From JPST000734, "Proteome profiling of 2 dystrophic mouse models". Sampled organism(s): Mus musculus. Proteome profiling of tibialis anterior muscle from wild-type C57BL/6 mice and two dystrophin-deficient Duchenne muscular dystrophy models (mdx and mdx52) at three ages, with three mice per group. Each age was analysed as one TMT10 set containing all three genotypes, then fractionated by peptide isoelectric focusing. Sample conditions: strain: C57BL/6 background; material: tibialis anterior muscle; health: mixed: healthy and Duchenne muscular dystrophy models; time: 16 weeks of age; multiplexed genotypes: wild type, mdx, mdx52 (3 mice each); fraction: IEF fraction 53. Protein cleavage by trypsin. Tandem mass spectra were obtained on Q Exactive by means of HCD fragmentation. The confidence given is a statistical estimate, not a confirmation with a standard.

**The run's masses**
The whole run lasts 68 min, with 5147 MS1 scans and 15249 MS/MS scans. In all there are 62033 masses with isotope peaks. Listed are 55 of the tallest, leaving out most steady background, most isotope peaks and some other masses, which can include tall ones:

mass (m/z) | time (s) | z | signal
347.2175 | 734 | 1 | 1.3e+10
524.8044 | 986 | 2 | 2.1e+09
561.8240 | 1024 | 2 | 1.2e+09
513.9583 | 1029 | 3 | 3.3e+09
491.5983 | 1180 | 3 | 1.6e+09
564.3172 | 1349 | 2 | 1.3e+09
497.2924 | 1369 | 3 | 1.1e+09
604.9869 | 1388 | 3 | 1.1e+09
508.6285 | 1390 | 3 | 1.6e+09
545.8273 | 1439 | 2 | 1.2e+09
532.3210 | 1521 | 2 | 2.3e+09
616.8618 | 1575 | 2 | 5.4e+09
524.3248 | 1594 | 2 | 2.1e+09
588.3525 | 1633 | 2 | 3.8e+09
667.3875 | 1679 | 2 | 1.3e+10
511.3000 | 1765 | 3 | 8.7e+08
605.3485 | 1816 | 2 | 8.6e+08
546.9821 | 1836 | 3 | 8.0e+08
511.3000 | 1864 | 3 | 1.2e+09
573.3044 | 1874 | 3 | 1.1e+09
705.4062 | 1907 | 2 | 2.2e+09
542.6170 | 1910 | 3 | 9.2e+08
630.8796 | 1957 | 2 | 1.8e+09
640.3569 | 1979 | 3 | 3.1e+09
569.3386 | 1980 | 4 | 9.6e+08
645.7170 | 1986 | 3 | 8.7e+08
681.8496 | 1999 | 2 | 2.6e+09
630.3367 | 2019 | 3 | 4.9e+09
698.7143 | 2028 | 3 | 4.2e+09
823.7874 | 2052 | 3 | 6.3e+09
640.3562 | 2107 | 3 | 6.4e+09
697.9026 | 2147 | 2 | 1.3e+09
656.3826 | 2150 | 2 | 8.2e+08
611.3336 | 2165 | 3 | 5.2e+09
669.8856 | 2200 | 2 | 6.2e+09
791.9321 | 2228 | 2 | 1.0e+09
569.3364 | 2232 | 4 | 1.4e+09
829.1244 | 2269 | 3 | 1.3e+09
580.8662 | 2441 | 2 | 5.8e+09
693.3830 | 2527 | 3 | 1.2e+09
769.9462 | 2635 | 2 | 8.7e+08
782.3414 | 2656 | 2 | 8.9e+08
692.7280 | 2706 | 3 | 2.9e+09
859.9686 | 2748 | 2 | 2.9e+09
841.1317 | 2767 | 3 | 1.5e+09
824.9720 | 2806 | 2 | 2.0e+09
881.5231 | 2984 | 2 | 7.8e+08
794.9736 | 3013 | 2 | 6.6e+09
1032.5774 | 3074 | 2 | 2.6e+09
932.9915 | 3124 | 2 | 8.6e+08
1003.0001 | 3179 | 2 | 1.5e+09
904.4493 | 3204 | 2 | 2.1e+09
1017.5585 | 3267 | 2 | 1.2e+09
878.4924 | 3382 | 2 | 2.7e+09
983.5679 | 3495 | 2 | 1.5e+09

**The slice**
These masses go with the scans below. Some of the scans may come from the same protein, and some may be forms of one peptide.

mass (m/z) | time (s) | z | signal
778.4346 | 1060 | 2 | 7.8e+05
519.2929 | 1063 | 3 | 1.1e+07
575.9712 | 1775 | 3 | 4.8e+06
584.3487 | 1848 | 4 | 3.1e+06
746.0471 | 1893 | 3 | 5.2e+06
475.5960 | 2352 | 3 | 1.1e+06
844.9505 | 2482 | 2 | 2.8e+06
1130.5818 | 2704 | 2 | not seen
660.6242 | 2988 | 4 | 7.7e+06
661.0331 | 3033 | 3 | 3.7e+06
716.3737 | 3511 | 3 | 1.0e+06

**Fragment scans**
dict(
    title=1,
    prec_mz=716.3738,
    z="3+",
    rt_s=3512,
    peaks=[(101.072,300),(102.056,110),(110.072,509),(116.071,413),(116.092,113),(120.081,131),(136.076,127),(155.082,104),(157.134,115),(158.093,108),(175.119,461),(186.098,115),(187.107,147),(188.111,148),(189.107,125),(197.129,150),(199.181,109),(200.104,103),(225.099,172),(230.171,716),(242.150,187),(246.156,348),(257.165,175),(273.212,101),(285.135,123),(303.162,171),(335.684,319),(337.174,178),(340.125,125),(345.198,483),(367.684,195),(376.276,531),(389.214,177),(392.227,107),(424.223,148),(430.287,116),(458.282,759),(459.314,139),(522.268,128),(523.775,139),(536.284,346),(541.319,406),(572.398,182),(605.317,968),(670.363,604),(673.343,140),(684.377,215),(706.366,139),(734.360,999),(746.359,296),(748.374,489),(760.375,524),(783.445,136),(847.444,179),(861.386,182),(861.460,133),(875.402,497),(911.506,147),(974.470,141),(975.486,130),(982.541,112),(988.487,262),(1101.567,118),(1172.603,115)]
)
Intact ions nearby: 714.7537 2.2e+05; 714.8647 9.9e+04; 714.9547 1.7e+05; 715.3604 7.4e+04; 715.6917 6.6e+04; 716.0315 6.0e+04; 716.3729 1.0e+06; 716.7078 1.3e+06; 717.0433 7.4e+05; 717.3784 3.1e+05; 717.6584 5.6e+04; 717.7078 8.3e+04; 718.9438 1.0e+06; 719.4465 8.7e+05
Potential peptides: {"[+229.1629]-DLM[+15.9949]ELQALIDSHFE[+14.0157]AR": "90%"}
From: Troponin T, fast skeletal muscle (Tnnt3, Q9QZ47)
Assigned peaks: 101.072 Imm-Q | 102.056 Imm-E | 110.072 Imm-H | 120.081 Imm-F | 158.093 y1-NH3 | 175.119 y1 | 200.104 internal QA | 225.099 internal SH | 230.171 cleaved tag | 242.150 internal LQ | 246.156 y2 | 285.135 internal HF | 337.174 y5^2 | 340.125 internal DSH | 345.198 b1 | 389.214 y3 | 430.287 a2 | 458.282 b2 | 536.284 y4 | 541.319 b3-CH4SO | 605.317 b3 | 670.363 b4-CH4SO | 673.343 y5 | 706.366 a4 | 734.360 b4 | 760.375 y6 | 783.445 b5-CH4SO | 847.444 b5 | 875.402 y7 | 911.506 b6-CH4SO | 982.541 b7-CH4SO | 988.487 y8 | 1101.567 y9 | 1172.603 y10

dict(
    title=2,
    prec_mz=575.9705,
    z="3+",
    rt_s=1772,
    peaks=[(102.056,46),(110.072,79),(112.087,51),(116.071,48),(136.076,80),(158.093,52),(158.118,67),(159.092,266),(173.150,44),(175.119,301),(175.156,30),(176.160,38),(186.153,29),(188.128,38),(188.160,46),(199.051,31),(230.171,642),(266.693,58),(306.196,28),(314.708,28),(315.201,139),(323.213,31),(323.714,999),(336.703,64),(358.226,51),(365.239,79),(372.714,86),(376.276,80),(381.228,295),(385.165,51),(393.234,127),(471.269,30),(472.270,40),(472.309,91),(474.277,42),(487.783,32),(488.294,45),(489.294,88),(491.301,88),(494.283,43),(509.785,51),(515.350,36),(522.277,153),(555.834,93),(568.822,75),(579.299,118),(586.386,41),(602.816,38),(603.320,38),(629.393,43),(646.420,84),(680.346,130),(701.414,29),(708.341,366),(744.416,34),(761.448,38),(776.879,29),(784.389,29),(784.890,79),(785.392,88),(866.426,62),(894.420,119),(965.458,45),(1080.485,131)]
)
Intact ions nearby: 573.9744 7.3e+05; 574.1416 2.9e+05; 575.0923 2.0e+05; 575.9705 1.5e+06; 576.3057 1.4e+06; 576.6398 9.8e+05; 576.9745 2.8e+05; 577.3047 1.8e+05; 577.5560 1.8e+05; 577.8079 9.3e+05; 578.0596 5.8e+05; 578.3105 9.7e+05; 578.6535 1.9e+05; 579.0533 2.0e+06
Potential peptides: {"[+229.1629]-YEGEWAN[+0.9840]NK[+229.1629]R": "99%"}
From: Junctophilin-1 (Jph1, Q9ET80)
Assigned peaks: 102.056 Imm-E | 112.087 Imm-R-NH3 | 136.076 Imm-Y | 158.093 y1-NH3 | 159.092 Imm-W | 175.119 y1 | 230.171 cleaved tag | 266.693 y2^2 | 315.201 y3-NH3^2 | 323.714 y3^2 | 365.239 a1 | 372.714 y4-NH3^2 | 381.228 y4^2 | 393.234 b1 | 472.309 internal NK[+229.1629] | 494.283 a2 | 509.785 y6^2 | 515.350 y2-NH3 | 522.277 b2 | 579.299 b3 | 602.816 y8^2 | 603.320 y8^2 13C | 629.393 y3-NH3 | 646.420 y3 | 680.346 a4 | 708.341 b4 | 744.416 y4-NH3 | 761.448 y4 | 866.426 a5 | 894.420 b5 | 965.458 b6 | 1080.485 b7

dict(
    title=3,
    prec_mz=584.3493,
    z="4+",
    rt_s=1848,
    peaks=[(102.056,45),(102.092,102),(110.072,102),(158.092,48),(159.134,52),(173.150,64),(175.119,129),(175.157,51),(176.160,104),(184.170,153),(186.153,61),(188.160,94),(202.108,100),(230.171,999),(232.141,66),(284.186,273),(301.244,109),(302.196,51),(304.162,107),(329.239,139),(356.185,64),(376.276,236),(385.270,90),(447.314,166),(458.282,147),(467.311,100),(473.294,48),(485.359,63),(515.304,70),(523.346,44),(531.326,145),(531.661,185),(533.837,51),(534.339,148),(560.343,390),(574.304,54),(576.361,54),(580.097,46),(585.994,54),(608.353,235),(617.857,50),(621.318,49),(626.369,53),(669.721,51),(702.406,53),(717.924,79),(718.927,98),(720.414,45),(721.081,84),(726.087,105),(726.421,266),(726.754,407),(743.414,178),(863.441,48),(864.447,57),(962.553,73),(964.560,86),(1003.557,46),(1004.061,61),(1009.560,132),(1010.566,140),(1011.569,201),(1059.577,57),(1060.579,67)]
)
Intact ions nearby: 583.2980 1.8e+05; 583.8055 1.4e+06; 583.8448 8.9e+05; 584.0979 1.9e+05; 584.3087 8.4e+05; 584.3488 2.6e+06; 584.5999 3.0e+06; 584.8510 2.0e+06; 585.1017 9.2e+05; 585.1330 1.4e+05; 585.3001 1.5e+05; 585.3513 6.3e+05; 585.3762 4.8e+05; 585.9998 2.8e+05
Potential peptides: {"[+229.1629]-VEGLDK[+229.1629]DGEK[+229.1629]EAK[+229.1629]": "99%"}
From: Alpha-2-macroglobulin receptor-associated protein (Lrpap1, P55302)
Assigned peaks: 102.056 Imm-E | 230.171 cleaved tag | 301.244 a1 | 329.239 b1 | 376.276 y1 | 447.314 y2 | 458.282 b2 | 467.311 y4^2 | 515.304 b3 | 531.326 y8^3 | 531.661 y8^3 13C | 560.343 y6^2 | 576.361 y3 | 580.097 prec-NH3^4 | 608.353 b7^2 | 617.857 y7^2 | 626.369 y11^3 | 743.414 b5

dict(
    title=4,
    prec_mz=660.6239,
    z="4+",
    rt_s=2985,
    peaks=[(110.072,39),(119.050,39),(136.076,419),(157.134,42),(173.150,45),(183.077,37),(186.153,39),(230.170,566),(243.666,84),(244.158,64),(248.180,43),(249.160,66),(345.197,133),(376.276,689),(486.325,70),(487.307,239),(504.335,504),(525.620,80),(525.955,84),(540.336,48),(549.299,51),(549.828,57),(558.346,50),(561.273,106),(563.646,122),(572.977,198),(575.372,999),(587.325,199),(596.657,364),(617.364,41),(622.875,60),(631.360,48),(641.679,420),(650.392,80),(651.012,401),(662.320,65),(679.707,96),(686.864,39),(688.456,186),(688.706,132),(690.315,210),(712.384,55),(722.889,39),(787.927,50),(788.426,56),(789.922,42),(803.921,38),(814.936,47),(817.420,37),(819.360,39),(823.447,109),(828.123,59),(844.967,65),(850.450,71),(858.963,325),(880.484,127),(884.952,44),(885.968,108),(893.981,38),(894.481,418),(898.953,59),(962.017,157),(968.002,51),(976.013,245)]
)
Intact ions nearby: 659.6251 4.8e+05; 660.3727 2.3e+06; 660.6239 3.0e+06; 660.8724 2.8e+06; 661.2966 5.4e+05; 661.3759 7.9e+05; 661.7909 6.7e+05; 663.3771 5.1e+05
Potential peptides: {"[+229.1629]-DSEEERIK[+229.1629]EAAAYIAQK[+229.1629] isolated at M+1": "99%"}
From: Myomesin-1 (Myom1, Q62234)
Assigned peaks: 136.076 Imm-Y | 230.170 cleaved tag | 244.158 y2-NH3^2 | 345.197 b1 | 376.276 y1 | 486.325 y2-H2O | 487.307 y2-NH3 | 504.335 y2 | 525.620 b9^3 | 525.955 b9^3 13C | 549.299 b10^3 | 558.346 y3-NH3 | 561.273 b3 | 572.977 b11^3 | 575.372 y3 | 596.657 b12^3 | 650.392 y13^3 | 651.012 b13^3 | 662.320 a4 | 688.456 y4 | 688.706 b14^3 | 690.315 b4 | 712.384 b15^3 | 787.927 b9^2 | 788.426 b9^2 13C | 814.936 b10-NH3^2 | 819.360 b5 | 823.447 b10^2 | 850.450 b11-NH3^2 | 858.963 b11^2 | 885.968 b12-NH3^2 | 894.481 b12^2 | 976.013 b13^2

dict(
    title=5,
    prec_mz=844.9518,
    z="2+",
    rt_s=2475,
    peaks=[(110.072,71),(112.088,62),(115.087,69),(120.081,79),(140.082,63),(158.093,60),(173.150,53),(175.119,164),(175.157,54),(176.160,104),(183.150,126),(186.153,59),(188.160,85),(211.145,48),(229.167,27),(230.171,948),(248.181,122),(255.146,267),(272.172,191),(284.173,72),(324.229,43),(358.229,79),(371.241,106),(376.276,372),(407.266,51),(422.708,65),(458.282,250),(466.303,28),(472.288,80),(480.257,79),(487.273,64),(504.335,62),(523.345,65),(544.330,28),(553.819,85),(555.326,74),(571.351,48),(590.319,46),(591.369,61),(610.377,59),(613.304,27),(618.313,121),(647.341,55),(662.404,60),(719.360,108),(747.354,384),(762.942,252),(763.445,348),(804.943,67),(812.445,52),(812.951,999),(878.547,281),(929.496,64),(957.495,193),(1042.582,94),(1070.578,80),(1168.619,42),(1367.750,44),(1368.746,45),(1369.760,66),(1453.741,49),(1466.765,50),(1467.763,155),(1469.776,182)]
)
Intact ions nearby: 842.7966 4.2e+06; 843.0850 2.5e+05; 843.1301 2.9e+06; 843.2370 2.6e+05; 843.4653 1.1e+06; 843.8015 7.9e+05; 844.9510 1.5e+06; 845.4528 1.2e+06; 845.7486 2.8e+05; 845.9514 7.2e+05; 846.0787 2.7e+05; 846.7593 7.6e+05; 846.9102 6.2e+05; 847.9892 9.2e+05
Potential peptides: {"[+229.1629]-K[+100.0160]C[+57.0215]EPIIM[+15.9949]TVPR": "90%"}
From: Coronin-1C (Coro1c, Q9WUM4) (or a close relative)
Assigned peaks: 112.088 Imm-R-NH3 | 158.093 y1-NH3 | 175.119 y1 | 230.171 cleaved tag | 255.146 y2-NH3 | 272.172 y2 | 324.229 internal PII | 371.241 y3 | 458.282 b1 | 472.288 y4 | 555.326 y5-CH4SO | 590.319 a2 | 618.313 b2 | 719.360 a3 | 747.354 b3 | 812.951 prec-CH4SO^2 | 878.547 y8-CH4SO | 929.496 a5 | 957.495 b5 | 1042.582 a6 | 1070.578 b6

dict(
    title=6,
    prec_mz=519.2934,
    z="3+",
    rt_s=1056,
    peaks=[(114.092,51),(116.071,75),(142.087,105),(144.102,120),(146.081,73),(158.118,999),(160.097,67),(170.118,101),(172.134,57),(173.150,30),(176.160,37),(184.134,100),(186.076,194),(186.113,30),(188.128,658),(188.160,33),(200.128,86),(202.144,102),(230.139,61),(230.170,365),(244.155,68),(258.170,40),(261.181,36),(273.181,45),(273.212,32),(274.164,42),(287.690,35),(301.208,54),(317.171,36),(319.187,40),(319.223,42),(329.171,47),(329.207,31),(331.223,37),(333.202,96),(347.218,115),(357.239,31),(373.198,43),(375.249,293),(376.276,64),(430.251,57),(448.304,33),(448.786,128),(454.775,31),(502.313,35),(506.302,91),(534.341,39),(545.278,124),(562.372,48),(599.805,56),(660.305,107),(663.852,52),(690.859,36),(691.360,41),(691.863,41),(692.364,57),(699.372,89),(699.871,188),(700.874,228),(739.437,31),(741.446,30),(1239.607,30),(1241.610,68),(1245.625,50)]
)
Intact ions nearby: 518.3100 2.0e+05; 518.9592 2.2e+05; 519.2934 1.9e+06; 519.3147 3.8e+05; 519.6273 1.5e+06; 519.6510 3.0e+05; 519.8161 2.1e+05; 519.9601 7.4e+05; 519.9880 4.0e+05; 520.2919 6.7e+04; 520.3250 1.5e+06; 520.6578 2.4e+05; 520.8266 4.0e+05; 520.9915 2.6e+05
Potential peptides: {"[+229.1629]-AEDDM[+31.9898]K[+229.1629]K[+229.1629]": "40%", "another sequence or form": "60%"}
From: Troponin T, fast skeletal muscle (Tnnt3, Q9QZ47), if the peptide is right
Assigned peaks: 230.170 cleaved tag | 273.212 a1 | 301.208 b1 | 376.276 y1 | 430.251 b2 | 448.786 y3^2 | 506.302 y4^2 | 545.278 b3 | 660.305 b4

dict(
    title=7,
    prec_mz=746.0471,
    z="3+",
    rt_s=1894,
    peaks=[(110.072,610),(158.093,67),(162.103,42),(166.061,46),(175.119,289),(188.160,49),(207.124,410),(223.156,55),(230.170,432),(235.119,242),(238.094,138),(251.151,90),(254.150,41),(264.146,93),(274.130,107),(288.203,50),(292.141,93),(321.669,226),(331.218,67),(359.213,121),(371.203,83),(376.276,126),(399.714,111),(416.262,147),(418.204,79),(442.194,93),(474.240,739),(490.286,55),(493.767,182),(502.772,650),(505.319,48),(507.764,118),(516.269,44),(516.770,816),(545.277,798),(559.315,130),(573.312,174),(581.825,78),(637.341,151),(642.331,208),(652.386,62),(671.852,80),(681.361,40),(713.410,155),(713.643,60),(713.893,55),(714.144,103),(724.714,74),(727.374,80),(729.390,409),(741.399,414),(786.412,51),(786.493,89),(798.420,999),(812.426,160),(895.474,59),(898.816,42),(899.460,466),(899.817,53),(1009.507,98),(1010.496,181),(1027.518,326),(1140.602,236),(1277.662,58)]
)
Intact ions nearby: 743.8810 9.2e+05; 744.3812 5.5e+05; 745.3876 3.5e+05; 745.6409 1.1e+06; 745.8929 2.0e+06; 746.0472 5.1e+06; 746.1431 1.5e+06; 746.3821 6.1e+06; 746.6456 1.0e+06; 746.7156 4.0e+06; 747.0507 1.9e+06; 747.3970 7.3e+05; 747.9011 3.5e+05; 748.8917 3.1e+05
Potential peptides: {"[+229.1629]-EDAPVGPHLQSM[+15.9949]PSEQIR": "99%"}
From: Eukaryotic translation initiation factor 3 subunit A (Eif3a, P23116)
Assigned peaks: 110.072 Imm-H | 158.093 y1-NH3 | 175.119 y1 | 207.124 internal PH-CO | 223.156 internal HL-CO | 230.170 cleaved tag | 235.119 internal PH | 251.151 internal HL | 254.150 internal PVG | 288.203 y2 | 292.141 internal GPH | 331.218 a1 | 359.213 b1 | 416.262 y3 | 442.194 internal PSEQ | 474.240 b2 | 507.764 b8-H2O^2 | 516.770 b8^2 | 545.277 b3 | 573.312 b9^2 | 637.341 b10^2 | 642.331 b4 | 671.852 b11-H2O^2 | 724.714 prec-CH4SO^3 | 729.390 y6 | 741.399 b5 | 798.420 b6 | 812.426 y7-CH4SO | 895.474 b7 | 899.460 y8-CH4SO | 1027.518 y9-CH4SO | 1140.602 y10-CH4SO | 1277.662 y11-CH4SO

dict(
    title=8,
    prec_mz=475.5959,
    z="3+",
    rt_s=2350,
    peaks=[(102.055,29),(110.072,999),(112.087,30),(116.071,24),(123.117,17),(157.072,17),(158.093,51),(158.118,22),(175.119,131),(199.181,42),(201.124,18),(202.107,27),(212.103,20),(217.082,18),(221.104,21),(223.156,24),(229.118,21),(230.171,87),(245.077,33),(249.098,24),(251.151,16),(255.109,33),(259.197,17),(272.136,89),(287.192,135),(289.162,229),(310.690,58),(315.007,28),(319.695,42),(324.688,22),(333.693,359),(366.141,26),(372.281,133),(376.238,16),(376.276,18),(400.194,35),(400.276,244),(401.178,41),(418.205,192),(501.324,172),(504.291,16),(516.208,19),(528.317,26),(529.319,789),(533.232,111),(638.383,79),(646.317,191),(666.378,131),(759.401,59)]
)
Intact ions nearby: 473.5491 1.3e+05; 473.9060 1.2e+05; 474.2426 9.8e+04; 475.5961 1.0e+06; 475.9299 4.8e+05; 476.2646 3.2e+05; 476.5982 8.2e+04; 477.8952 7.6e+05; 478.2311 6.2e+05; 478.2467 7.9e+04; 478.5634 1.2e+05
Potential peptides: {"[+229.1629]-GLEHLLDENR": "99%"}
From: Cullin-4A (Cul4a, Q3TCH7)
Assigned peaks: 102.055 Imm-E | 110.072 Imm-H | 112.087 Imm-R-NH3 | 158.093 y1-NH3 | 175.119 y1 | 201.124 internal LD-CO | 217.082 internal DE-CO | 223.156 internal HL-CO | 229.118 internal LD | 230.171 cleaved tag | 245.077 internal DE | 251.151 internal HL | 259.197 a1 | 272.136 y2-NH3 | 287.192 b1 | 289.162 y2 | 324.688 b4-H2O^2 | 333.693 b4^2 | 372.281 a2 | 400.194 y3-H2O | 400.276 b2 | 401.178 y3-NH3 | 418.205 y3 | 501.324 a3 | 504.291 b7^2 | 516.208 y4-NH3 | 529.319 b3 | 533.232 y4 | 638.383 a4 | 646.317 y5 | 666.378 b4 | 759.401 y6

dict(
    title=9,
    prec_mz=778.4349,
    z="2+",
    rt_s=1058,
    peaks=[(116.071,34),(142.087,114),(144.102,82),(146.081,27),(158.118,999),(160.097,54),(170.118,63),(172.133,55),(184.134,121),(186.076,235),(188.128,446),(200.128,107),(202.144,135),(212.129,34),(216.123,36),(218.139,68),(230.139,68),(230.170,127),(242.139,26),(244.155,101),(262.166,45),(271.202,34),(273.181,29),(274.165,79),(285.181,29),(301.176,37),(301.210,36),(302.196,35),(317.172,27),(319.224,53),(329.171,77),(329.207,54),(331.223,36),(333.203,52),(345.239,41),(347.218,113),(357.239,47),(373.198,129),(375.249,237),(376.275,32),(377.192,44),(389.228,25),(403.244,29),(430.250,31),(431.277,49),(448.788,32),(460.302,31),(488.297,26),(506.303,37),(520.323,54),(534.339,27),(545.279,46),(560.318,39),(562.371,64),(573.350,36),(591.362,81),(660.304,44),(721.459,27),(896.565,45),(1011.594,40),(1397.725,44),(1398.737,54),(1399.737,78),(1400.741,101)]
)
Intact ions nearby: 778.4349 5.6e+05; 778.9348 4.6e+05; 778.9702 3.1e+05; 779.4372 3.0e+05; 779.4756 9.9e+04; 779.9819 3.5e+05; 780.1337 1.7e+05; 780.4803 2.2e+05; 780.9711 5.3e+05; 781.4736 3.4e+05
Potential peptides: {"[+229.1629]-AEDDM[+31.9898]K[+229.1629]K[+229.1629]": "40%", "another sequence or form": "60%"}
From: Troponin T, fast skeletal muscle (Tnnt3, Q9QZ47), if the peptide is right
Assigned peaks: 230.170 cleaved tag | 301.210 b1 | 376.275 y1 | 430.250 b2 | 506.303 y4^2 | 545.279 b3 | 660.304 b4 | 896.565 y3 | 1011.594 y4

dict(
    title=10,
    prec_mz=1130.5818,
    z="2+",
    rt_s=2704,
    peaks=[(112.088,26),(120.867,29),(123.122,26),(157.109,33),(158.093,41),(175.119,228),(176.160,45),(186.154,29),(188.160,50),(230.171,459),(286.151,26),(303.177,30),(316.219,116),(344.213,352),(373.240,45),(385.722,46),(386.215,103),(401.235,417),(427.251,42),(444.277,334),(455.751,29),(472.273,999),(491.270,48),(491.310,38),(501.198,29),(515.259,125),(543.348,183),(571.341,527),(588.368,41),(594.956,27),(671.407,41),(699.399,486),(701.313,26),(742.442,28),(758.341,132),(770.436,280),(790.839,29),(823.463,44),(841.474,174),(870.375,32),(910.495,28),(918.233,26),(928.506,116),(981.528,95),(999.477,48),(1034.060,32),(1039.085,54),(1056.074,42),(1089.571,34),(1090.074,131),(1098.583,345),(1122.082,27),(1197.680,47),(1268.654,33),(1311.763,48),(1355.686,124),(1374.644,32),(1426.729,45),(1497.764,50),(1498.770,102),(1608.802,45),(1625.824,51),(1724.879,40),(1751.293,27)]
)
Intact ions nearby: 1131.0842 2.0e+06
Potential peptides: {"[+229.1629]-NGAVQAASAVVLQGGEEM[+15.9949]QR": "99%"}
From: Xaa-Pro dipeptidase (Pepd, Q11136)
Assigned peaks: 112.088 Imm-R-NH3 | 157.109 y1-H2O | 158.093 y1-NH3 | 175.119 y1 | 230.171 cleaved tag | 286.151 y2-NH3 | 303.177 y2 | 316.219 a1 | 344.213 b1 | 373.240 a2 | 386.215 y3-CH4SO | 401.235 b2 | 444.277 a3 | 472.273 b3 | 515.259 y4-CH4SO | 543.348 a4 | 571.341 b4 | 671.407 a5 | 699.399 b5 | 742.442 a6 | 758.341 y7-CH4SO | 770.436 b6 | 823.463 b7-H2O | 841.474 b7 | 910.495 b8-H2O | 928.506 b8 | 981.528 b9-H2O | 1098.583 prec-CH4SO^2 | 1197.680 b11 | 1268.654 y12-CH4SO | 1355.686 y13-CH4SO | 1426.729 y14-CH4SO | 1497.764 y15-CH4SO | 1625.824 y16-CH4SO

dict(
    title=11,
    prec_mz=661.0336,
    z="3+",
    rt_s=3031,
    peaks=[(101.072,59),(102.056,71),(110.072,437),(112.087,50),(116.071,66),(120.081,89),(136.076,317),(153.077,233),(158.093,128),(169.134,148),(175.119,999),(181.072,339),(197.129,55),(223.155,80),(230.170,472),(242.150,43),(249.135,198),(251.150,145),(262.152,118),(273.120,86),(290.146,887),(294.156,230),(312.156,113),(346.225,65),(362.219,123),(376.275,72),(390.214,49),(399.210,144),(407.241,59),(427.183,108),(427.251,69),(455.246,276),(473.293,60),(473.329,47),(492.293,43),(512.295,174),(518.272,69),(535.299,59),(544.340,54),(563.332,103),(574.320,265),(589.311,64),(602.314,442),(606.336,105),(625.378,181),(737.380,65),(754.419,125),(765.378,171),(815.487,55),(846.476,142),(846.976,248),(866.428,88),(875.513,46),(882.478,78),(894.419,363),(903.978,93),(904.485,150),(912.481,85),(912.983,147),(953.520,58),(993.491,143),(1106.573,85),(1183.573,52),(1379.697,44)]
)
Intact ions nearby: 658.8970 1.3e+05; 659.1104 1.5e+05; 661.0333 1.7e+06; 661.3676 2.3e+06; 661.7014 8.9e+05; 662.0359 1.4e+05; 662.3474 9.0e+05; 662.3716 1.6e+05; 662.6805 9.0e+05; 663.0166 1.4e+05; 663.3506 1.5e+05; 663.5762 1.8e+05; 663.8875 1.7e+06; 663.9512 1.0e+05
Potential peptides: {"[+229.1629]-D[-18.0106]AGFYEVILK[+229.1629]DDR": "85%", "another sequence or form": "15%"}
From: Myomesin-1 (Myom1, Q62234)
Assigned peaks: 102.056 Imm-E | 112.087 Imm-R-NH3 | 120.081 Imm-F | 136.076 Imm-Y | 158.093 y1-NH3 | 175.119 y1 | 230.170 cleaved tag | 273.120 y2-NH3 | 290.146 y2 | 427.251 a3 | 455.246 b3 | 473.293 internal K[+229.1629]D | 544.340 y7^2 | 574.320 a4 | 602.314 b4 | 737.380 a5 | 765.378 b5 | 846.476 b11^2 | 846.976 b11^2 13C | 866.428 a6 | 875.513 y5 | 894.419 b6 | 993.491 b7 | 1106.573 b8

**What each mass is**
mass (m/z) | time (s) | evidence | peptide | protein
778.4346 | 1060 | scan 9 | [+229.1629]-AEDDM[+31.9898]K[+229.1629]K[+229.1629] (only a guess) | Tnnt3, if the peptide is right
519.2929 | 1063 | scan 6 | [+229.1629]-AEDDM[+31.9898]K[+229.1629]K[+229.1629] (only a guess) | Tnnt3, if the peptide is right
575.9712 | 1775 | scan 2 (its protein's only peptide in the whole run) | [+229.1629]-YEGEWAN[+0.9840]NK[+229.1629]R | Jph1 (rests on one peptide)
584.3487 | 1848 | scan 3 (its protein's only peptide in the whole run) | [+229.1629]-VEGLDK[+229.1629]DGEK[+229.1629]EAK[+229.1629] | Lrpap1 (rests on one peptide)
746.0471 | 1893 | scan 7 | [+229.1629]-EDAPVGPHLQSM[+15.9949]PSEQIR | Eif3a
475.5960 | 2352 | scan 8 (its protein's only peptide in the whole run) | [+229.1629]-GLEHLLDENR | Cul4a (rests on one peptide)
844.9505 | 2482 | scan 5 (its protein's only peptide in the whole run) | [+229.1629]-K[+100.0160]C[+57.0215]EPIIM[+15.9949]TVPR | Coro1c (or a close relative) (rests on one peptide)
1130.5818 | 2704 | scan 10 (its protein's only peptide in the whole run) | [+229.1629]-NGAVQAASAVVLQGGEEM[+15.9949]QR | Pepd (rests on one peptide)
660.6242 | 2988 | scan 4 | [+229.1629]-DSEEERIK[+229.1629]EAAAYIAQK[+229.1629] isolated at M+1 | Myom1
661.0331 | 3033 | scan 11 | [+229.1629]-D[-18.0106]AGFYEVILK[+229.1629]DDR | Myom1
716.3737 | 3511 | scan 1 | [+229.1629]-DLM[+15.9949]ELQALIDSHFE[+14.0157]AR | Tnnt3

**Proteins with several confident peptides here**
- Scans 4 and 11: 2 peptides of Myomesin-1 (Myom1, Q62234). These scans cover residues 164-180 and 1404-1416 of its 1667 residues.